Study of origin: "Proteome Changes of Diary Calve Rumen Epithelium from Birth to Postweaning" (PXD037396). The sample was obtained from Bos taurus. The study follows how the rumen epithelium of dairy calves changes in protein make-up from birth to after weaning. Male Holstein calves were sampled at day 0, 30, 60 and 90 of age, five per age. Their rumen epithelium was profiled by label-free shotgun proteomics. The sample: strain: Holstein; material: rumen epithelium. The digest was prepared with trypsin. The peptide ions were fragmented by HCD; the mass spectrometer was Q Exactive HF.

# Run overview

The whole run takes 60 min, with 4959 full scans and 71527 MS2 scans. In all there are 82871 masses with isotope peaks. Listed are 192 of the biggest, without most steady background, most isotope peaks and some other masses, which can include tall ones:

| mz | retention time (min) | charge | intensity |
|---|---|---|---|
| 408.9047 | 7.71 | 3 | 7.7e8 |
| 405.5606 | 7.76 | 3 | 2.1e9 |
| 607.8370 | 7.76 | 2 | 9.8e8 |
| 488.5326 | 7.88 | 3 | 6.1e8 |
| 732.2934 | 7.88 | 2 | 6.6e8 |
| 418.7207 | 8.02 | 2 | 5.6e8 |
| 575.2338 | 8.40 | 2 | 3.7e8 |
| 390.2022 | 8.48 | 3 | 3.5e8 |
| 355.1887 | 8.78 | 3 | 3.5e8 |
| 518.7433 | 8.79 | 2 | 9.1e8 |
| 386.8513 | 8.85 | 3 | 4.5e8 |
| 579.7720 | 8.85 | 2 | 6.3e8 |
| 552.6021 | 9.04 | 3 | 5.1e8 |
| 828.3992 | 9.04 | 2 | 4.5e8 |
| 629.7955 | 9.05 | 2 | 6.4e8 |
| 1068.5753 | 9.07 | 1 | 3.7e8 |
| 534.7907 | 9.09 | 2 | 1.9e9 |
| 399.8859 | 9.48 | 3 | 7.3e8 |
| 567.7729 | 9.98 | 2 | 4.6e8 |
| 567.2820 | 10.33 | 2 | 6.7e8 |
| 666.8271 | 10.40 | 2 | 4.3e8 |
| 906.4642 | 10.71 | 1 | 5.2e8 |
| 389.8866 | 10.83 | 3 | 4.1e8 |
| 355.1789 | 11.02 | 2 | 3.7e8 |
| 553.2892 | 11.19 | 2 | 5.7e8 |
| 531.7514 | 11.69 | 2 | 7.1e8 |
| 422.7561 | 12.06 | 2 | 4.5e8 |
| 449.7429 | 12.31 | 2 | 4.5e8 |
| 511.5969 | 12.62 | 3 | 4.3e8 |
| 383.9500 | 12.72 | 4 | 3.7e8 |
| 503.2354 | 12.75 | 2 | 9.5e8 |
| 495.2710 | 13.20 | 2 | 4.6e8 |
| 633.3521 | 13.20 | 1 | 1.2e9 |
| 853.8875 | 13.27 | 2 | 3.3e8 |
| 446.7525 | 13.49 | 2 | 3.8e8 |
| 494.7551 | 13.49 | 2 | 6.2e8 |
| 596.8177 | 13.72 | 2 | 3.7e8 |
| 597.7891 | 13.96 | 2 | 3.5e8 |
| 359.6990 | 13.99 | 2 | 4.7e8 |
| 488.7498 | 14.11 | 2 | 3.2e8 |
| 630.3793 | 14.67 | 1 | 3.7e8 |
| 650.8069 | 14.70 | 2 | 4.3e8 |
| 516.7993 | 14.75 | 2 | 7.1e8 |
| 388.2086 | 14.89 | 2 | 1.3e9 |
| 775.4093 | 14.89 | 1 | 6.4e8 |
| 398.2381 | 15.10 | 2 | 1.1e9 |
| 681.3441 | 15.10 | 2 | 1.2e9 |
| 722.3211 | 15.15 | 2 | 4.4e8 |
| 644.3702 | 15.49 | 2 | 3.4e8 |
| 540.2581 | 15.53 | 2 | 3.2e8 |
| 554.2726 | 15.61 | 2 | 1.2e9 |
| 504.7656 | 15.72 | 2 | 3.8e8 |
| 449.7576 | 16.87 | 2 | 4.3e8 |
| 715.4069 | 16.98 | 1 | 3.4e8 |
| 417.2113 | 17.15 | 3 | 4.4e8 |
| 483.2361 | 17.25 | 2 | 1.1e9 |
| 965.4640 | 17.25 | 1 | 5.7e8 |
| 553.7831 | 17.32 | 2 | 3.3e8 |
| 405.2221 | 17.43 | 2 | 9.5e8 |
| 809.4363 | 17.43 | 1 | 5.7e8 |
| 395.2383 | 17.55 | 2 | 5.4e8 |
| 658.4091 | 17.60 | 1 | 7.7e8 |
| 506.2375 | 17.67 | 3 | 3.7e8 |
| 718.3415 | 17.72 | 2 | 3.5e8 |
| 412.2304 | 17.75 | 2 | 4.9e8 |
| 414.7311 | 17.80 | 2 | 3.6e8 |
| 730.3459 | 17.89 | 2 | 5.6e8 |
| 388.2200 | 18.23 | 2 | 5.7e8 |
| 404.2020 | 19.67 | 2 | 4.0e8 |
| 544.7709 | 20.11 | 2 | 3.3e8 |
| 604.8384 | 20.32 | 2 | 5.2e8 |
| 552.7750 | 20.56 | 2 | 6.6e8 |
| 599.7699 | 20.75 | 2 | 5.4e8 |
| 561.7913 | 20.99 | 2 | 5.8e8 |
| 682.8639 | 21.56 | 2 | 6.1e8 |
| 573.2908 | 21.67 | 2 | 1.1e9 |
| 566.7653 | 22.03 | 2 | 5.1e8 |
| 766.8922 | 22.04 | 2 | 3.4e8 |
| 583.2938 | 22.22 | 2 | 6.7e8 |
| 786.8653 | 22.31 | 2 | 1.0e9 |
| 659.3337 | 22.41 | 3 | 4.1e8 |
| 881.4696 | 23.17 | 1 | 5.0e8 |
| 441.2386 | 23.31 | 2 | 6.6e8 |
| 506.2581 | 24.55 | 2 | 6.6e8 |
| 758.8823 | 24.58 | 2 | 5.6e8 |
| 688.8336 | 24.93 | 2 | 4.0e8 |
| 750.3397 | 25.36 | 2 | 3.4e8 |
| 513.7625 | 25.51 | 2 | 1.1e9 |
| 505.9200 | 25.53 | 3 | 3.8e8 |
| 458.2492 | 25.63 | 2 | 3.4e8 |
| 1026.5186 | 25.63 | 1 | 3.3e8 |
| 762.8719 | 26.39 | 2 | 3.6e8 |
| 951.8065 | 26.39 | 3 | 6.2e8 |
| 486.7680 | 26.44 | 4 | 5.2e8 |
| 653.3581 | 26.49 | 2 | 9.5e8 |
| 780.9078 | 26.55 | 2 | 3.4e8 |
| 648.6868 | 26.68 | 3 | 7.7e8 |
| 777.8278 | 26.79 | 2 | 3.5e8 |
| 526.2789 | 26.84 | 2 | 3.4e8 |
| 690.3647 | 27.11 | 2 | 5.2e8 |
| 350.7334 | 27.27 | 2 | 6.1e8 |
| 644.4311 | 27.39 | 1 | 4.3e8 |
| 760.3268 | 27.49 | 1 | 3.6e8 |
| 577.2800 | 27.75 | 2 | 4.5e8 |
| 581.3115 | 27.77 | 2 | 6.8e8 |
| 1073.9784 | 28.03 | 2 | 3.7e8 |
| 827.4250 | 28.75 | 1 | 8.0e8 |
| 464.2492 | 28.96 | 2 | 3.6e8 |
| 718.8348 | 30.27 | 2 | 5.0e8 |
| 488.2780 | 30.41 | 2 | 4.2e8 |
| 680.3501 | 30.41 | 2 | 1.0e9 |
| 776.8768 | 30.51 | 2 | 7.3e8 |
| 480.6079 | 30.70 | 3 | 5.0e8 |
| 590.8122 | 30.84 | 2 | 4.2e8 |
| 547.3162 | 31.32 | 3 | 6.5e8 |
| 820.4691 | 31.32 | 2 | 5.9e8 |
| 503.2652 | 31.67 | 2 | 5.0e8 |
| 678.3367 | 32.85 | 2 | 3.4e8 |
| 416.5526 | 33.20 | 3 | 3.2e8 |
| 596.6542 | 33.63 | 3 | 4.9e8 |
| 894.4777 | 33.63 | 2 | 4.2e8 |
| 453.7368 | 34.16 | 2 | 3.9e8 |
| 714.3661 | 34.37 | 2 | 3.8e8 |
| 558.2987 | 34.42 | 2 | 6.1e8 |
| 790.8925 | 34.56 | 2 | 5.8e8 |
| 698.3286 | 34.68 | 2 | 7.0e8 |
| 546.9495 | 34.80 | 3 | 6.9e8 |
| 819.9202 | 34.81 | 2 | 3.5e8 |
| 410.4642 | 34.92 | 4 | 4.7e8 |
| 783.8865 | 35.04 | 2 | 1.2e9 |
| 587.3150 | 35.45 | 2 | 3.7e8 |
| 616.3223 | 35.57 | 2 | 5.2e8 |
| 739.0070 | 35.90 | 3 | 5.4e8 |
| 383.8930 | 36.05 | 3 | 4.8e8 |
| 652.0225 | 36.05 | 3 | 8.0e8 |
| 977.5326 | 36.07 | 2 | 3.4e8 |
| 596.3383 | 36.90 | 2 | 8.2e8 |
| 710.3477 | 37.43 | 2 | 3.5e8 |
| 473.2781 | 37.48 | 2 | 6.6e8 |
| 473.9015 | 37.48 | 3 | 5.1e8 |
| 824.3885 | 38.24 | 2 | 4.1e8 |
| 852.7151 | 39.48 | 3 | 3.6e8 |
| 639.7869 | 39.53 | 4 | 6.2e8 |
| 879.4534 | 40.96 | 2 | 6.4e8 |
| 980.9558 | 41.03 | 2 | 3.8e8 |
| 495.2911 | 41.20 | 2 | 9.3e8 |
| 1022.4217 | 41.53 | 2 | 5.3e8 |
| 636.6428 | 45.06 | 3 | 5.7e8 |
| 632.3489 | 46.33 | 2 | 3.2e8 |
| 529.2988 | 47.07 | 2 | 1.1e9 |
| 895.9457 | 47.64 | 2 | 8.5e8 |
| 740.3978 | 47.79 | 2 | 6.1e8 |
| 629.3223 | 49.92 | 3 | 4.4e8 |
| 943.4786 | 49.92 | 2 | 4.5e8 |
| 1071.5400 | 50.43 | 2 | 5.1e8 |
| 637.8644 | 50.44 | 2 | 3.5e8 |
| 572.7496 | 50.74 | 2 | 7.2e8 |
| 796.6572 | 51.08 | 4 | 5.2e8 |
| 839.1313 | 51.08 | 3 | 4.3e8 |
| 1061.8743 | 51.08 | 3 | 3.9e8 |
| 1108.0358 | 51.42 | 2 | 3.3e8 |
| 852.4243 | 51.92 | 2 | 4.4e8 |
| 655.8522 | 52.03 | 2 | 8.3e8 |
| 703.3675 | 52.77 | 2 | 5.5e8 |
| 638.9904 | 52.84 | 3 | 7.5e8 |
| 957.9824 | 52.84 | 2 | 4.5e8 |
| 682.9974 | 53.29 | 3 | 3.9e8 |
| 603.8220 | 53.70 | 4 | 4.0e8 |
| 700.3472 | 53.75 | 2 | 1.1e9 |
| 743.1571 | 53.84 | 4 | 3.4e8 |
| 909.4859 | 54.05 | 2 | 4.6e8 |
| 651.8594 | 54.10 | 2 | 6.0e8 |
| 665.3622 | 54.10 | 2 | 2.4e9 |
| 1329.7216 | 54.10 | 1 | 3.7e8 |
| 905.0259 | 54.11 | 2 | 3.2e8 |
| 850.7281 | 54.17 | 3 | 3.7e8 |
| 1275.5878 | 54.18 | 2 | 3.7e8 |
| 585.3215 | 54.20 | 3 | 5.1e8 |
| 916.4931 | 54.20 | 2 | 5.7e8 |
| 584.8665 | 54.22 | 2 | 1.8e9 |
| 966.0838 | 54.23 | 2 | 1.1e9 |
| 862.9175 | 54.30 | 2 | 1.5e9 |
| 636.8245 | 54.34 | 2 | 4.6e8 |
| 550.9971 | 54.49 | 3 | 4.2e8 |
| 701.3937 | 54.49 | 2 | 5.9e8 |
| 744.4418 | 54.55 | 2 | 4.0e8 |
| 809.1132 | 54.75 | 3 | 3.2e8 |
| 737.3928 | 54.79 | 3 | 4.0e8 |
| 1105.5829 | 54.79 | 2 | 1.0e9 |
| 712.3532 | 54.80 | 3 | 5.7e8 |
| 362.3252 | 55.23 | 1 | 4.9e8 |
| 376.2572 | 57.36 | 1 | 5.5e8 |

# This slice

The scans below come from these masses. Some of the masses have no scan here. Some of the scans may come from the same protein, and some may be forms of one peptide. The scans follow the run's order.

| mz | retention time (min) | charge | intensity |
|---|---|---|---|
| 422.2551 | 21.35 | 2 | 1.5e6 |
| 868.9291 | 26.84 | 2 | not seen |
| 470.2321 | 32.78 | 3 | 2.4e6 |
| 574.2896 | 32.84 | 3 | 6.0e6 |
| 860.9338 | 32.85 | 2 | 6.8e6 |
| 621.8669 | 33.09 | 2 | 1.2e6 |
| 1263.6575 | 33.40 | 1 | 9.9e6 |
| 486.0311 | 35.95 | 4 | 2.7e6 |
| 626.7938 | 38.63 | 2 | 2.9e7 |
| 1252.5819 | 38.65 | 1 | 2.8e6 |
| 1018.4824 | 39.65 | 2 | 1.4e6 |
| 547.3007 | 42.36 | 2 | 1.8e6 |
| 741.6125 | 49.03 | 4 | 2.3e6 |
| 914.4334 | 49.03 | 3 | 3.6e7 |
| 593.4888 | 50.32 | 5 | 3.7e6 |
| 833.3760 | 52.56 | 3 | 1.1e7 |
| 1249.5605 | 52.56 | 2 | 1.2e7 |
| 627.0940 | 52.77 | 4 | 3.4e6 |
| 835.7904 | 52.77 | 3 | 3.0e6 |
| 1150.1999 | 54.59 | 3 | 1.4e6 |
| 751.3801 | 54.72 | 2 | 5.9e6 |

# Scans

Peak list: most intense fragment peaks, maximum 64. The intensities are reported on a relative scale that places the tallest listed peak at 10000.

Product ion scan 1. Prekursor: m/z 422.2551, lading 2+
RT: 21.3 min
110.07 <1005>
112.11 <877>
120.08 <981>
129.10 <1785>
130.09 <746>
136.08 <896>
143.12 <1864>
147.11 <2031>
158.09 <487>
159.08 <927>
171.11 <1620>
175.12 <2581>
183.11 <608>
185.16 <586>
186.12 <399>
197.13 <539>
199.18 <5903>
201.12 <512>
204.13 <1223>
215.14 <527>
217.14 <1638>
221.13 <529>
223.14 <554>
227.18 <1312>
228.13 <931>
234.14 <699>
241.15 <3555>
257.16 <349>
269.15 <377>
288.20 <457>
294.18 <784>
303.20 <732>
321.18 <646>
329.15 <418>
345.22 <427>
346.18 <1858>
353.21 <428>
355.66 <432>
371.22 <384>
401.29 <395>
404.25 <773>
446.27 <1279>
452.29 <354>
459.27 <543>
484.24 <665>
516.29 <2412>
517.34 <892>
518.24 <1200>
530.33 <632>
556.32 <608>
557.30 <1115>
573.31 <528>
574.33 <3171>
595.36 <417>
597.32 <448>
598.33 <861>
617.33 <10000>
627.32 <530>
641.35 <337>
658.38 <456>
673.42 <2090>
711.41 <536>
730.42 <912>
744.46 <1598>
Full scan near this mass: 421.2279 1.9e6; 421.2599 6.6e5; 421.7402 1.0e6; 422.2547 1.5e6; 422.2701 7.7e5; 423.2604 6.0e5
Assigned peaks: [(158.09, "y1-17"), (175.12, "y1"), (199.18, "a2"), (227.18, "b2"), (228.13, "GLG internal"), (329.15, "y4-17"), (346.18, "y4"), (459.27, "y5"), (516.29, "y6"), (617.33, "y7"), (730.42, "y8")]
Leading candidate: LITGLGGGR (high)

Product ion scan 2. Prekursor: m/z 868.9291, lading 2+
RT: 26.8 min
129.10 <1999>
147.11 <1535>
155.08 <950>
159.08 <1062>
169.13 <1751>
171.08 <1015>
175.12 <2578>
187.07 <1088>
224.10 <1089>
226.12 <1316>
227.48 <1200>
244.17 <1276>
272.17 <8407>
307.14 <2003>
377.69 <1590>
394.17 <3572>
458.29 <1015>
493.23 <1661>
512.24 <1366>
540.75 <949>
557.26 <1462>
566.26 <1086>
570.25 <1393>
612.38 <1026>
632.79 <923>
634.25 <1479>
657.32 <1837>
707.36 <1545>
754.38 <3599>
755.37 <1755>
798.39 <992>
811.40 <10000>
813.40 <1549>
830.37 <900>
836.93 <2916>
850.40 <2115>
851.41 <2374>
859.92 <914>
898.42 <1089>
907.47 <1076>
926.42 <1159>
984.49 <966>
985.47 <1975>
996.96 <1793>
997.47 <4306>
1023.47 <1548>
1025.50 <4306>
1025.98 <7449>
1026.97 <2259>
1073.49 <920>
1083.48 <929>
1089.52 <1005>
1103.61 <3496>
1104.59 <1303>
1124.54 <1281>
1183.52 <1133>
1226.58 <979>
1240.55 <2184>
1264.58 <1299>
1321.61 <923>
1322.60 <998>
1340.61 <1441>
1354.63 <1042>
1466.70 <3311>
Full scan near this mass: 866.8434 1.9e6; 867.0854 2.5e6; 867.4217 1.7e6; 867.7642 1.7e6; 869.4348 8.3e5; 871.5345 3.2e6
Assigned peaks: [(129.10, "y1-18"), (147.11, "y1"), (226.12, "b2-18"), (307.14, "y2"), (394.17, "y3"), (493.23, "y4"), (557.26, "b10-18^2"), (566.26, "b10^2"), (570.25, "b5-64"), (634.25, "b5"), (707.36, "y6"), (830.37, "b7"), (836.93, "precursor-64^2"), (859.92, "precursor-18^2"), (907.47, "y8"), (1103.61, "y10"), (1226.58, "b11-18")]
Leading candidate: KDQM[Oxidation]DPVTVTLVSC[Carbamidomethyl]K (high)

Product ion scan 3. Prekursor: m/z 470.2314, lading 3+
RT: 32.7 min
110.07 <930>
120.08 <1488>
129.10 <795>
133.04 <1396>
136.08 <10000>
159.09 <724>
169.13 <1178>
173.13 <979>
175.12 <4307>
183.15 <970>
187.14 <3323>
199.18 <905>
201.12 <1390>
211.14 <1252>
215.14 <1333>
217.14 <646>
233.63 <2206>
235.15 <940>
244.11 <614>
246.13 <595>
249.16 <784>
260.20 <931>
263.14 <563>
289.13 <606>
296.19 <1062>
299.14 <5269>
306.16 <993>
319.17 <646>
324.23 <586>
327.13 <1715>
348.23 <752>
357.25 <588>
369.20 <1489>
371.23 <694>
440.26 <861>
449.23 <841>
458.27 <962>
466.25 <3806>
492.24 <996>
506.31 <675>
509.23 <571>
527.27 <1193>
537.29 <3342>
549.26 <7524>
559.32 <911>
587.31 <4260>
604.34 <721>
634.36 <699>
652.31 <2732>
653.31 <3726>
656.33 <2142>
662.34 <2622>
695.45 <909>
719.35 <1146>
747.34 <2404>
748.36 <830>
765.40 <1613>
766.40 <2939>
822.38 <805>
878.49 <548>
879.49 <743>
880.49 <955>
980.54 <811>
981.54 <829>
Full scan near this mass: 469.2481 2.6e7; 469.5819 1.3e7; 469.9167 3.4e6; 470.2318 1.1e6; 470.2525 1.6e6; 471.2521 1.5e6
Assigned peaks: [(133.04, "Imm-C(cam)"), (159.09, "Imm-W"), (175.12, "y1"), (289.13, "y2-17"), (306.16, "y2"), (371.23, "b3"), (440.26, "b4-18"), (458.27, "b4"), (492.24, "y3"), (549.26, "y4"), (559.32, "a5"), (587.31, "b5"), (662.34, "y5"), (719.35, "a6"), (747.34, "b6"), (822.38, "y6")]
Leading candidate: RLTSEC[Carbamidomethyl]LGWMR (high)
Likely interfering peptide: YYVTIIDAPGHR/3 at m/z 468.91, with b2 327.13, y3 369.20, y4 466.25, y5 537.29, y6 652.31, y7 765.40

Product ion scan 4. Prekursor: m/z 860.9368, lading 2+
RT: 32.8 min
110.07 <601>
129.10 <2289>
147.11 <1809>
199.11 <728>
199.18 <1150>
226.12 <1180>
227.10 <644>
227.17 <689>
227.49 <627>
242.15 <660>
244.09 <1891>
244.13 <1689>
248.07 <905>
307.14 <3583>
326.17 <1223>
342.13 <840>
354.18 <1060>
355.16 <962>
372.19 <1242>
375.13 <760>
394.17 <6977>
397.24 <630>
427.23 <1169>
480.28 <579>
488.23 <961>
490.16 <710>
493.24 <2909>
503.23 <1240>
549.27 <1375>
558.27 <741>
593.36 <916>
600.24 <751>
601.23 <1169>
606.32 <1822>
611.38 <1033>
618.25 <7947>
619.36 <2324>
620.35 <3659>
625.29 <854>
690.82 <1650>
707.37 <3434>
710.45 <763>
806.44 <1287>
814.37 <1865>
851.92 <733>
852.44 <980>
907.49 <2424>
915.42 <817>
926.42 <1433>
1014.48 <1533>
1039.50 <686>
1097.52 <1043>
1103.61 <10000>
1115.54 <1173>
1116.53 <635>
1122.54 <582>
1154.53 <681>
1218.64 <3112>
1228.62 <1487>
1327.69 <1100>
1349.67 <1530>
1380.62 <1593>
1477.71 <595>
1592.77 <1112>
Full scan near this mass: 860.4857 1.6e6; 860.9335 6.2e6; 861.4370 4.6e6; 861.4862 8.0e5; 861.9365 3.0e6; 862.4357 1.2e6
Relative to scan 2, the neutral mass is about 15.98 Da lighter. Shared peaks include that scan's y1, y2, y3, y4, y6, y8 and y10. Moved by the same mass, divided by the ion's charge: scan 2's b5 to 618.25, b7 to 814.37, b10^2 to 558.27.
Assigned peaks: [(129.10, "y1-18"), (147.11, "y1"), (226.12, "b2-18"), (227.10, "b2-17"), (244.09, "DQ internal"), (244.13, "b2"), (248.07, "SC[Carbamidomethyl] internal"), (307.14, "y2"), (354.18, "b3-18"), (355.16, "b3-17"), (372.19, "b3"), (394.17, "y3"), (397.24, "PVTV internal"), (490.16, "DQMD internal"), (493.24, "y4"), (503.23, "b4"), (549.27, "b10-18^2"), (558.27, "b10^2"), (600.24, "b5-18"), (601.23, "b5-17"), (606.32, "y5"), (611.38, "PVTVTL internal"), (618.25, "b5"), (707.37, "y6"), (806.44, "y7"), (814.37, "b7"), (851.92, "precursor-18^2"), (907.49, "y8"), (915.42, "b8"), (1014.48, "b9"), (1097.52, "b10-18"), (1103.61, "y10"), (1115.54, "b10"), (1218.64, "y11"), (1228.62, "b11"), (1327.69, "b12"), (1349.67, "y12"), (1592.77, "y14")]
Leading candidate: KDQMDPVTVTLVSC[Carbamidomethyl]K (high)

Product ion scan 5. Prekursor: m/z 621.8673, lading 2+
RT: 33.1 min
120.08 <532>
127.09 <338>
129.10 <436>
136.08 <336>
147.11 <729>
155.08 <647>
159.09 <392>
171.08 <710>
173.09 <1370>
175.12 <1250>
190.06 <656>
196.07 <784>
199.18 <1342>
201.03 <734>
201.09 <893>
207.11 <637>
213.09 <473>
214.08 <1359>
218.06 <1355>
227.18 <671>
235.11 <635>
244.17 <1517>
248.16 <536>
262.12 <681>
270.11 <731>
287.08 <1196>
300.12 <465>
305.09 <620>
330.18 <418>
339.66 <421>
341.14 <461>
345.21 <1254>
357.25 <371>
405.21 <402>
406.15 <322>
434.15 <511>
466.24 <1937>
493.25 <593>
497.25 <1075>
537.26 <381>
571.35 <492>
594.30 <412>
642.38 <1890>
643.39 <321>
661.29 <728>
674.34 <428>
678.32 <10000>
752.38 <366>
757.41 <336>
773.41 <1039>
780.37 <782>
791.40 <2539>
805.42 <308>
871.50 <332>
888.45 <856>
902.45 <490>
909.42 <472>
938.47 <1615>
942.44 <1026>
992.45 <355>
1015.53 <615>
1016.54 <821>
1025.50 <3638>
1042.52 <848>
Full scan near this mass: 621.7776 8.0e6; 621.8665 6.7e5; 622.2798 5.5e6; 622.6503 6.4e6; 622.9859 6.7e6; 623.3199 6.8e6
Assigned peaks: [(129.10, "y1-18"), (147.11, "y1"), (199.18, "a2"), (227.18, "b2"), (1016.54, "y8")]
Leading candidate: LLEQIKELEK (very low)
Likely interfering peptide: GC[Carbamidomethyl]SFLPDQYR/2 at m/z 621.78, with y1 175.12, b2 218.06, b3 305.09, y3 466.24, y5 678.32, y6 791.40, y7 938.47, y8 1025.50

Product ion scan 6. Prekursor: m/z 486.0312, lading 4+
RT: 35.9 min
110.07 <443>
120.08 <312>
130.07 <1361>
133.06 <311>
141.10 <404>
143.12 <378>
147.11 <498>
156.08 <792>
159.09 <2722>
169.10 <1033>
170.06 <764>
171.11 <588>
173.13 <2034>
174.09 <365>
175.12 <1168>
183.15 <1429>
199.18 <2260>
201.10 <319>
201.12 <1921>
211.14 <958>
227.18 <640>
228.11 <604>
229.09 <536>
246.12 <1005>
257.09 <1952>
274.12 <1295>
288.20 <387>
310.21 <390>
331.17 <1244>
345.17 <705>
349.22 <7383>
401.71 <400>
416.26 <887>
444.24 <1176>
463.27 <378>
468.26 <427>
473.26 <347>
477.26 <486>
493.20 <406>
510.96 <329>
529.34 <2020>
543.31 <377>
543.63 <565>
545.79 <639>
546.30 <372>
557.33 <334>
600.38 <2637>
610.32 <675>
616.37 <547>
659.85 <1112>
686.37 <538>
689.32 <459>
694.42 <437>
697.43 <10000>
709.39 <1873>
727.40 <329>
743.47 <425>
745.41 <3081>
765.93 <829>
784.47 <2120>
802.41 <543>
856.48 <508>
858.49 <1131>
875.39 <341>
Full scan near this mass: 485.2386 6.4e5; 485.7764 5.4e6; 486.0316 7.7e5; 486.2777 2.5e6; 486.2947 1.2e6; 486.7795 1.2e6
Assigned peaks: [(110.07, "Imm-H"), (173.13, "a2"), (175.12, "y1"), (201.12, "b2"), (468.26, "y8-18^2"), (473.26, "y12^3"), (477.26, "y8^2"), (510.96, "y13^3"), (543.31, "y14^3"), (545.79, "y9^2"), (610.32, "y10^2"), (659.85, "y11^2"), (709.39, "y12^2"), (765.93, "y13^2")]
Leading candidate: SLLPIVVEHVTSHTRPR (high)

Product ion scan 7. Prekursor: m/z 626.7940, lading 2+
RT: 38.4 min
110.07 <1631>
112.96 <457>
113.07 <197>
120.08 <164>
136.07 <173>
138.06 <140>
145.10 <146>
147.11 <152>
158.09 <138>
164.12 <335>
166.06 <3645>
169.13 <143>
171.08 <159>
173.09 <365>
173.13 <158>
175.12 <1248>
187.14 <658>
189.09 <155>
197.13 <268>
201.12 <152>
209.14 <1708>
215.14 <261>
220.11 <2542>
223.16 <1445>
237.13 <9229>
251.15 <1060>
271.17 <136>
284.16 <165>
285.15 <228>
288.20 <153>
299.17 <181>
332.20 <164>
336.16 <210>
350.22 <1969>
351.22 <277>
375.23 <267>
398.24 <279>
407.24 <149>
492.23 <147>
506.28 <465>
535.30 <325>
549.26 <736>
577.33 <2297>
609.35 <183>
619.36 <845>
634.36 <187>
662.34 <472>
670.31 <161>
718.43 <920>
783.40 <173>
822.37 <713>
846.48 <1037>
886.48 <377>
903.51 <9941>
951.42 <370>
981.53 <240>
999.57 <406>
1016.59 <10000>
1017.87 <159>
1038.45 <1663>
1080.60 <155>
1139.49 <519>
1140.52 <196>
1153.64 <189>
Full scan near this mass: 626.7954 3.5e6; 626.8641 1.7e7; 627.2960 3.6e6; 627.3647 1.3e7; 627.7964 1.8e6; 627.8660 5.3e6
Against scan 3, this peptide measures about 156.10 Da lighter. Recurring here: scan 3's y1, y3, y4, y5 and y6. Moved by the same mass: scan 3's b3 to 215.14 (b2 here).
Assigned peaks: [(158.09, "y1-17"), (175.12, "y1"), (187.14, "a2"), (197.13, "b2-18"), (215.14, "b2"), (284.16, "b3-18"), (492.23, "y3"), (549.26, "y4"), (662.34, "y5"), (822.37, "y6"), (951.42, "y7"), (1038.45, "y8"), (1139.49, "y9")]
Leading candidate: LTSEC[Carbamidomethyl]LGWMR (fairly high)

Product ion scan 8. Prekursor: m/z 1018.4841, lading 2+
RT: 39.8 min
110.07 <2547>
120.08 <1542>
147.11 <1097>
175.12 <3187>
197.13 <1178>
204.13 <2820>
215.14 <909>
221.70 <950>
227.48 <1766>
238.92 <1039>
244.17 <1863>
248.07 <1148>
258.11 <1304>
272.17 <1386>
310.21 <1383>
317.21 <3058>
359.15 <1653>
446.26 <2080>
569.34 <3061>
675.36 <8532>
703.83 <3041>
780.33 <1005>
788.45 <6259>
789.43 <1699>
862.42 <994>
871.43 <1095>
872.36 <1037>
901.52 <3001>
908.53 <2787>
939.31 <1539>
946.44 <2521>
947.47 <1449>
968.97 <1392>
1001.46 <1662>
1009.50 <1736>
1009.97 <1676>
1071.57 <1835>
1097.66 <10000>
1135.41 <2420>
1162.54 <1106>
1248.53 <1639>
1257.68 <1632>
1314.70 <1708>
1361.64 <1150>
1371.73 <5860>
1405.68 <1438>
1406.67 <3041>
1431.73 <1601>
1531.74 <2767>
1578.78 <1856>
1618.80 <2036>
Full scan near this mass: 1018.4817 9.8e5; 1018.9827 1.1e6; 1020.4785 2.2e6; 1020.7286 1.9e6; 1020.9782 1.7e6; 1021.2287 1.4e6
Assigned peaks: [(147.11, "y1"), (197.13, "PV internal"), (204.13, "y2"), (215.14, "IT internal"), (248.07, "SC[Carbamidomethyl] internal"), (310.21, "PVI internal"), (317.21, "y3"), (359.15, "TQE internal"), (446.26, "y4"), (675.36, "y6"), (788.45, "y7"), (901.52, "y8"), (939.31, "b9"), (1009.97, "precursor-17^2"), (1097.66, "y10"), (1135.41, "b11"), (1248.53, "b12"), (1257.68, "y11"), (1314.70, "y12"), (1371.73, "y13"), (1531.74, "y14"), (1618.80, "y15")]
Leading candidate: IGSC[Carbamidomethyl]SC[Carbamidomethyl]GGC[Carbamidomethyl]PVIITQELGK (high)

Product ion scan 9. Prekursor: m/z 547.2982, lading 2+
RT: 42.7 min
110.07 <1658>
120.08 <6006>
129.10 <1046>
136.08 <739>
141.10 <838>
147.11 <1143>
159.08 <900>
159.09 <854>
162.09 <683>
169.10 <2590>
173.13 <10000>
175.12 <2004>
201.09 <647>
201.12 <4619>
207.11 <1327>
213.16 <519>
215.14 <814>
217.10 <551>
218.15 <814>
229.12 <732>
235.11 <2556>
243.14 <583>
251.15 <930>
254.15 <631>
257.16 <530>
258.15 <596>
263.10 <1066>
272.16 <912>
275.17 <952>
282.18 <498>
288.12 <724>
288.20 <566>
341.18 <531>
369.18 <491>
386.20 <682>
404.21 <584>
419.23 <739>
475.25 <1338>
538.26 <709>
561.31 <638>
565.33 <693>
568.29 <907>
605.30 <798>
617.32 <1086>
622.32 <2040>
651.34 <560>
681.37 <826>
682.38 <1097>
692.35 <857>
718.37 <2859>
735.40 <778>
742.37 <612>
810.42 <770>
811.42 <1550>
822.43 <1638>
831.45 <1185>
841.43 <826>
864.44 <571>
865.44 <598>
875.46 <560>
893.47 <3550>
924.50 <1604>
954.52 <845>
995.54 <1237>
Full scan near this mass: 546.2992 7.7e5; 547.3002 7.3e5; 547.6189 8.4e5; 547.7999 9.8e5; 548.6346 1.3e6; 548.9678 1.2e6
Assigned peaks: [(120.08, "Imm-F"), (129.10, "y1-18"), (147.11, "y1"), (159.08, "AS internal"), (173.13, "a2"), (201.09, "AE internal"), (201.12, "b2"), (254.15, "b3-18"), (257.16, "y2-18"), (258.15, "y2-17"), (272.16, "b3"), (275.17, "y2"), (341.18, "b4-18"), (386.20, "y3-18"), (404.21, "y3"), (419.23, "ASLF internal"), (475.25, "y4"), (622.32, "y5"), (718.37, "y6-17"), (735.40, "y6"), (822.43, "y7"), (875.46, "y8-18"), (893.47, "y8")]
Leading candidate: SLASLFAEQK (high)

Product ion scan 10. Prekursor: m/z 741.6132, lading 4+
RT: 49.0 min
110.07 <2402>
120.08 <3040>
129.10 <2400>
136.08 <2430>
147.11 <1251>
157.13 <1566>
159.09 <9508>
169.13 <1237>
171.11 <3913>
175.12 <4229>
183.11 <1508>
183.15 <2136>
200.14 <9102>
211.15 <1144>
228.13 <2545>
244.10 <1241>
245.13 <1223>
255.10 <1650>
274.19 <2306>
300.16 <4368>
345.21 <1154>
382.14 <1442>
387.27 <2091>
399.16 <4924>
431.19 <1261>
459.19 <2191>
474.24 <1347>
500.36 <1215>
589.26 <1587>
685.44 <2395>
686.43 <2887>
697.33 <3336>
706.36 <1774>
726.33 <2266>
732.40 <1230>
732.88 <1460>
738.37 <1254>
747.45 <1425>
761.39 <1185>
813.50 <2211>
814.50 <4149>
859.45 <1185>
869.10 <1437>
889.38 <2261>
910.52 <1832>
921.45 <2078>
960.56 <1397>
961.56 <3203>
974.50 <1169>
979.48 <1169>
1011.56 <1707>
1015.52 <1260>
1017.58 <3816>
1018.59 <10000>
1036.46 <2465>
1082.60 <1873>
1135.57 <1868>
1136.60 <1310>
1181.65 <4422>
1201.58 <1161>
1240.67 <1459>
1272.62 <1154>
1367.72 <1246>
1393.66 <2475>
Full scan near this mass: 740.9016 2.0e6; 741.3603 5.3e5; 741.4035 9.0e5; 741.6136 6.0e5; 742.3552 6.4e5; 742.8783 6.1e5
Assigned peaks: [(110.07, "Imm-H"), (120.08, "Imm-F"), (136.08, "Imm-Y"), (175.12, "y1"), (200.14, "a2"), (228.13, "b2"), (474.24, "y4"), (589.26, "y5"), (697.33, "y11^2"), (726.33, "y6"), (738.37, "y18^3"), (761.39, "y12^2"), (859.45, "y14^2"), (889.38, "y7"), (974.50, "y16^2"), (1036.46, "y8"), (1393.66, "y11")]
Leading candidate: NIMDLYHQTEPVKPFLFYHDQNGR as its M+1 isotope (high)

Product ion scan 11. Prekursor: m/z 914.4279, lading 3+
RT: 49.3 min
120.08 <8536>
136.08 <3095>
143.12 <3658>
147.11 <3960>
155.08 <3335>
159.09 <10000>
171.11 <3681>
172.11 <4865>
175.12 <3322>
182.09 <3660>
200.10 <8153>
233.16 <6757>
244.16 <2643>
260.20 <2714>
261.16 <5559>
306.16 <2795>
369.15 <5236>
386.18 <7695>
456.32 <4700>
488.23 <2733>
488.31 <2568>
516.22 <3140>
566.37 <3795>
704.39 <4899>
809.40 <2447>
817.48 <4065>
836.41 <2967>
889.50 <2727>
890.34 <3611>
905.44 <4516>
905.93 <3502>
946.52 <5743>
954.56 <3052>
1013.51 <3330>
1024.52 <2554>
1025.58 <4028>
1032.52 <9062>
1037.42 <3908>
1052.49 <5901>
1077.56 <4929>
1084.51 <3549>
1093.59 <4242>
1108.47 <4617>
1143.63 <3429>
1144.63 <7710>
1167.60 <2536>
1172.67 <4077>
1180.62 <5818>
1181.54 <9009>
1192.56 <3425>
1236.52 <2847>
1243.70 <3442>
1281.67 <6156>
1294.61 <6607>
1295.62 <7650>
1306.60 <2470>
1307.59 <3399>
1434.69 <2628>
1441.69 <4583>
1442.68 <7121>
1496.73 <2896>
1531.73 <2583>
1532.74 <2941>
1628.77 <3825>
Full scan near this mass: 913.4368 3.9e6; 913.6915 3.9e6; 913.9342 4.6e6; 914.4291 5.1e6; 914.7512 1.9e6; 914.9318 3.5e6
Assigned peaks: [(120.08, "Imm-F"), (175.12, "y1"), (488.31, "y4"), (704.39, "y6"), (817.48, "y7"), (946.52, "y8"), (1037.42, "b8"), (1077.56, "y9"), (1108.47, "b9"), (1236.52, "b10"), (1307.59, "b11"), (1434.69, "y12")]
Leading candidate: SRELDEC[Carbamidomethyl]FAQANDQMEITDSLIR (fairly high)
Likely interfering peptide: VISASQAFAAQEGLPVLK/2 at m/z 915.02, with y1 147.11, y2 260.20, y4 456.32, y9 954.56, y11 1172.67, y12 1243.70

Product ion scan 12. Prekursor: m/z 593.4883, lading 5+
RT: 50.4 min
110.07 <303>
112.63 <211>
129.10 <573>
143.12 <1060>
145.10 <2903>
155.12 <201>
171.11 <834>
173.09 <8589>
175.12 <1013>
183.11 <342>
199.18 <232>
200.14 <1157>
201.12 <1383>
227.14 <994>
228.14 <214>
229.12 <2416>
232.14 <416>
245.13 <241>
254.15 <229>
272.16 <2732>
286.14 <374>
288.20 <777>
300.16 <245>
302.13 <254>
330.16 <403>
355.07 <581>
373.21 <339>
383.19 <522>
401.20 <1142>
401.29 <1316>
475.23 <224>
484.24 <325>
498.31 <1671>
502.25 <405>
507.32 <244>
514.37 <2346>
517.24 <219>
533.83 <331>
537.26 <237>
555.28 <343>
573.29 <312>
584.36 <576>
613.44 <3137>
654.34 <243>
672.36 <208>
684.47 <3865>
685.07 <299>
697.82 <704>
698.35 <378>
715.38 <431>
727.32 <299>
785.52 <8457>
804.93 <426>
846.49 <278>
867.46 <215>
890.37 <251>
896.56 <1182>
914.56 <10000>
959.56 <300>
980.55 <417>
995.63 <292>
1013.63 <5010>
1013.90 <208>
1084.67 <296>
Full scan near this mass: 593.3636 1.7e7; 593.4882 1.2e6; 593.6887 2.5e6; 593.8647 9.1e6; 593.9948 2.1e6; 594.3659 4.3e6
Assigned peaks: [(110.07, "Imm-H"), (175.12, "y1"), (200.14, "a2"), (228.14, "b2"), (232.14, "y2"), (475.23, "y4"), (697.82, "y11^2"), (727.32, "y6"), (890.37, "y7")]
Leading candidate: NIMDLYHQTEPVKPFLFYHDQN[Deamidated]GR (very low)

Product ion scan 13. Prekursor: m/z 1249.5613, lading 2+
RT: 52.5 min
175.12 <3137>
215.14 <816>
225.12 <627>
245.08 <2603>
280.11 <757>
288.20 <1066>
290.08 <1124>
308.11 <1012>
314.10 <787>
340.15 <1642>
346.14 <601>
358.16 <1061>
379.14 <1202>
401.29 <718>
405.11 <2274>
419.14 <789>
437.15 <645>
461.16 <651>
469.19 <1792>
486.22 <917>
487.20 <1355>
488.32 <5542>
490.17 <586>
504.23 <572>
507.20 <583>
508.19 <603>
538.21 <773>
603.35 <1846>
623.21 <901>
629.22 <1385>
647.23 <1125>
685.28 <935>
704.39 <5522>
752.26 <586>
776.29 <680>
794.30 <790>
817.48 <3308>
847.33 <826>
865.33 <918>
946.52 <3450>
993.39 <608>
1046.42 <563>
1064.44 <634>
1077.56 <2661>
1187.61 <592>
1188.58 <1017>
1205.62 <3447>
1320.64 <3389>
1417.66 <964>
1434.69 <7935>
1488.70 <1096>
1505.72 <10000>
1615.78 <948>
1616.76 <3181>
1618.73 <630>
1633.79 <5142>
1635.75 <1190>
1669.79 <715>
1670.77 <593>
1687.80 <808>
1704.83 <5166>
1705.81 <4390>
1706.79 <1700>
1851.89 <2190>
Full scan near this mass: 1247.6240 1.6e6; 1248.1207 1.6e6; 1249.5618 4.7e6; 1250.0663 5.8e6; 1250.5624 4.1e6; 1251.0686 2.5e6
Relative to scan 11, the neutral mass is about 243.15 Da lighter. Recurring here: that scan's y1, y4, y6, y7, y8, y9 and y12. Moved by the same mass: that scan's b9 to 865.33 (b7 here), b10 to 993.39 (b8 here), b11 to 1064.44 (b9 here).
Assigned peaks: [(175.12, "y1"), (215.14, "a2"), (225.12, "b2-18"), (245.08, "DE internal"), (280.11, "C[Carbamidomethyl]F-28 internal"), (288.20, "y2"), (290.08, "EC[Carbamidomethyl] internal"), (308.11, "C[Carbamidomethyl]F internal"), (340.15, "b3-18"), (358.16, "b3"), (379.14, "C[Carbamidomethyl]FA internal"), (401.29, "y3"), (405.11, "DEC[Carbamidomethyl] internal"), (419.14, "EC[Carbamidomethyl]F-18 internal"), (437.15, "EC[Carbamidomethyl]F internal"), (469.19, "b4-18"), (487.20, "b4"), (488.32, "y4"), (603.35, "y5"), (629.22, "b5-18"), (647.23, "b5"), (704.39, "y6"), (776.29, "b6-18"), (794.30, "b6"), (817.48, "y7"), (847.33, "b7-18"), (865.33, "b7"), (946.52, "y8"), (993.39, "b8"), (1046.42, "b9-18"), (1064.44, "b9"), (1077.56, "y9"), (1187.61, "y10-18"), (1188.58, "y10-17"), (1205.62, "y10"), (1320.64, "y11"), (1417.66, "y12-17"), (1434.69, "y12"), (1488.70, "y13-17"), (1505.72, "y13"), (1615.78, "y14-18"), (1616.76, "y14-17"), (1633.79, "y14"), (1687.80, "y15-17"), (1704.83, "y15"), (1851.89, "y16")]
Leading candidate: ELDEC[Carbamidomethyl]FAQANDQMEITDSLIR (high)

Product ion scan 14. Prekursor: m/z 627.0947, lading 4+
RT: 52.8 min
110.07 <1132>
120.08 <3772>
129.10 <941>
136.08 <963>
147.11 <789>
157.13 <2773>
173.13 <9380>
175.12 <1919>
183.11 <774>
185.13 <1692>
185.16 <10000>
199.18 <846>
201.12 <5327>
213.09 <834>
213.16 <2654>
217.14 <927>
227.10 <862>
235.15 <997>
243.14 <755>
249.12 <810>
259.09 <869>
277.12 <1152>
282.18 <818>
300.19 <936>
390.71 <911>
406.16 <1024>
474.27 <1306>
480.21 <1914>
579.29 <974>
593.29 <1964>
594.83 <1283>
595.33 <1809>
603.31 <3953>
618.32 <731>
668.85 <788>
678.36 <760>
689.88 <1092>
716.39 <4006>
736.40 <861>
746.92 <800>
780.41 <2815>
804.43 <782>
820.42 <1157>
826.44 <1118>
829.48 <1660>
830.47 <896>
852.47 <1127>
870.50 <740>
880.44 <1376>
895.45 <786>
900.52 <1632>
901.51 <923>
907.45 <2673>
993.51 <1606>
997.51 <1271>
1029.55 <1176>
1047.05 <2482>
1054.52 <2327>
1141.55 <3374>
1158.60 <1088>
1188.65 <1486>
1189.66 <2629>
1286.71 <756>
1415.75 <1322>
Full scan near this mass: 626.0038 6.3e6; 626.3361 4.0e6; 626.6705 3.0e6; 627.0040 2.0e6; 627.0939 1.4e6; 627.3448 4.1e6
Assigned peaks: [(110.07, "Imm-H"), (175.12, "y1"), (185.16, "a2"), (213.16, "b2"), (282.18, "b3-18"), (300.19, "b3"), (474.27, "y4"), (603.31, "y5"), (716.39, "y6"), (826.44, "y14^2"), (829.48, "y7"), (900.52, "y8"), (997.51, "y17^2"), (1029.55, "y9"), (1047.05, "y18^2"), (1141.55, "y10-17"), (1158.60, "y10"), (1286.71, "y11"), (1415.75, "y12")]
Leading candidate: LVSIVDNLHVEKEEALIEEVAR (high)

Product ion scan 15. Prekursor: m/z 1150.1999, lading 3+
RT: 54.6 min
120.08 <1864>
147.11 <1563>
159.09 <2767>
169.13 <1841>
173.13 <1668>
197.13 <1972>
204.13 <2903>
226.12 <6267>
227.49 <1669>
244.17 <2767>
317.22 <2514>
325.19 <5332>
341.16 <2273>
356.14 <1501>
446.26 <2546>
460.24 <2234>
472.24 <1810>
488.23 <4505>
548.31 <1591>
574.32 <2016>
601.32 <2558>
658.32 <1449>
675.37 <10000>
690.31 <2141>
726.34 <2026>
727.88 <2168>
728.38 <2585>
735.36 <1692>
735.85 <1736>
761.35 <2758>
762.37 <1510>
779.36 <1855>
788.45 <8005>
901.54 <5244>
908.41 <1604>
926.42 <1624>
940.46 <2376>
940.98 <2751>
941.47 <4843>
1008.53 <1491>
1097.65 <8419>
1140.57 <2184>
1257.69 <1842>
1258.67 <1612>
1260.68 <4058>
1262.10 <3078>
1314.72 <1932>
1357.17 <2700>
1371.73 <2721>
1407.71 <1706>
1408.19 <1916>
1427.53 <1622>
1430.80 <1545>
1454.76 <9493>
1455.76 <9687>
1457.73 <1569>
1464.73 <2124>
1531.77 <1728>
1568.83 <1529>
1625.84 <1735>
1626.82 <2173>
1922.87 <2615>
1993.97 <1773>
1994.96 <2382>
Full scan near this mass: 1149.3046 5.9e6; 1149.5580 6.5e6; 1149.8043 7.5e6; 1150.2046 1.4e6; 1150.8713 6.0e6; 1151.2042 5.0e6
Relative to scan 8, the neutral mass is about 1412.62 Da heavier. Recurring here: that scan's y6, y7, y8, y10, y11, y12, y13 and y14.
Assigned peaks: [(120.08, "Imm-F"), (147.11, "y1"), (159.09, "Imm-W"), (204.13, "y2"), (317.22, "y3"), (341.16, "PGW internal"), (446.26, "y4"), (472.24, "ITQE internal"), (488.23, "FPGW internal"), (574.32, "y5"), (601.32, "PGWFI internal"), (675.37, "y6"), (690.31, "b7-18"), (761.35, "b8-18"), (779.36, "b8"), (788.45, "y7"), (901.54, "y8"), (908.41, "b9-18"), (926.42, "b9"), (1097.65, "y10"), (1257.69, "y11"), (1262.10, "y23^2"), (1314.72, "y12"), (1371.73, "y13"), (1531.77, "y14"), (1922.87, "y18")]
Leading candidate: ASSFESVAFPGWFIGSC[Carbamidomethyl]SC[Carbamidomethyl]GGC[Carbamidomethyl]PVIITQELGK (high)

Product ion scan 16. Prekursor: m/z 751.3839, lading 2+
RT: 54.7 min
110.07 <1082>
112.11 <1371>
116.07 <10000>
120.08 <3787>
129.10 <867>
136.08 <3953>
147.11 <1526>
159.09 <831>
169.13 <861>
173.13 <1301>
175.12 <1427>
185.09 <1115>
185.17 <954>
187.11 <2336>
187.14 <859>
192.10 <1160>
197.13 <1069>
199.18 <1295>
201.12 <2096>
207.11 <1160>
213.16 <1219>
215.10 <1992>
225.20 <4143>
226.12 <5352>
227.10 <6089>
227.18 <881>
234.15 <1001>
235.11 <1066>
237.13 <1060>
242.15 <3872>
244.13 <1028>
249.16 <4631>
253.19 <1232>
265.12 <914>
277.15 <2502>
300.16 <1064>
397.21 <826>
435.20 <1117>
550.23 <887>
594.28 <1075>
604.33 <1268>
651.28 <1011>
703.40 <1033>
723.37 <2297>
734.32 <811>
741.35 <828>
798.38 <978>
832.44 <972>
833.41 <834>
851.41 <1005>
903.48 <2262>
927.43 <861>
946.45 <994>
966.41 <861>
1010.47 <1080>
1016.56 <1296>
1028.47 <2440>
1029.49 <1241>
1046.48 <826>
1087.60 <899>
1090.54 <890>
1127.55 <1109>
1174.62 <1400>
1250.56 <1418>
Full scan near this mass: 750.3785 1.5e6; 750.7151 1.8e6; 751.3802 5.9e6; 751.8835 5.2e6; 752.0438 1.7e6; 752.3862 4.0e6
Assigned peaks: [(116.07, "y1"), (120.08, "Imm-F"), (136.08, "Imm-Y"), (226.12, "y2-18"), (227.10, "y2-17"), (244.13, "y2"), (249.16, "a2"), (277.15, "b2"), (594.28, "b5"), (741.35, "b6"), (798.38, "b7"), (927.43, "b8-18"), (1028.47, "b9-18"), (1046.48, "b9"), (1127.55, "b10-18")]
Leading candidate: IYTTDFGFTVLQP (high)

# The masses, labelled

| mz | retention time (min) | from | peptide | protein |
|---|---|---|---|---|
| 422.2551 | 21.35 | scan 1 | LITGLGGGR | MYBBP1A |
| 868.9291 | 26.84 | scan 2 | KDQM[Oxidation]DPVTVTLVSC[Carbamidomethyl]K | IL36A |
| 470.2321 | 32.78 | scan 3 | RLTSEC[Carbamidomethyl]LGWMR | DSP |
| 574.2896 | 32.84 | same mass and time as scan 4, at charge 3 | KDQMDPVTVTLVSC[Carbamidomethyl]K | IL36A |
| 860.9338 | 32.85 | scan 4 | KDQMDPVTVTLVSC[Carbamidomethyl]K | IL36A |
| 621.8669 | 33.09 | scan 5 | LLEQIKELEK (only a guess) | DSP, if the peptide is right |
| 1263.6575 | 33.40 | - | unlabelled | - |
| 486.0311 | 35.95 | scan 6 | SLLPIVVEHVTSHTRPR | MYBBP1A |
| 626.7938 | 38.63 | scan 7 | LTSEC[Carbamidomethyl]LGWMR | DSP |
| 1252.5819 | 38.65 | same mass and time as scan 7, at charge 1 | LTSEC[Carbamidomethyl]LGWMR | DSP |
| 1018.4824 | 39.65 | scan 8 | IGSC[Carbamidomethyl]SC[Carbamidomethyl]GGC[Carbamidomethyl]PVIITQELGK | IL36A |
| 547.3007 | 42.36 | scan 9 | SLASLFAEQK | MYBBP1A |
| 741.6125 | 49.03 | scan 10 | NIMDLYHQTEPVKPFLFYHDQNGR as its M+1 isotope | IL36A |
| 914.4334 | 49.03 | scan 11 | SRELDEC[Carbamidomethyl]FAQANDQMEITDSLIR | DSP |
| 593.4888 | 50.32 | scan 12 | NIMDLYHQTEPVKPFLFYHDQN[Deamidated]GR (only a guess) | IL36A, if the peptide is right |
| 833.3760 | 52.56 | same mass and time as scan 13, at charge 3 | ELDEC[Carbamidomethyl]FAQANDQMEITDSLIR | DSP |
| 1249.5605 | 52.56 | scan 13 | ELDEC[Carbamidomethyl]FAQANDQMEITDSLIR | DSP |
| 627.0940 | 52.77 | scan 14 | LVSIVDNLHVEKEEALIEEVAR | MYBBP1A |
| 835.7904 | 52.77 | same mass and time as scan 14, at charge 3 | LVSIVDNLHVEKEEALIEEVAR | MYBBP1A |
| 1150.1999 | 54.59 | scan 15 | ASSFESVAFPGWFIGSC[Carbamidomethyl]SC[Carbamidomethyl]GGC[Carbamidomethyl]PVIITQELGK | IL36A |
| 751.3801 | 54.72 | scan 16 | IYTTDFGFTVLQP | IL36A |

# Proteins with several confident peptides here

- Scans 1, 6, 9 and 14: 4 peptides of MYB binding protein 1a (MYBBP1A, E1BKX3). These scans cover residues 81-89, 460-481, 802-811 and 1022-1038 of its 1353 residues.
- Scans 2, 4, 8, 10, 15 and 16: 5 peptides of Interleukin-1 (IL36A, A0AAA9TVE5). These scans cover residues 55-69 and 110-178 of its 178 residues. Scan 12 may belong here too.
- Scans 3, 7, 11 and 13: 4 peptides of Desmoplakin (DSP, E1BKT9). These scans cover residues 114-136 and 196-206 of its 2889 residues. Scan 5 may belong here too.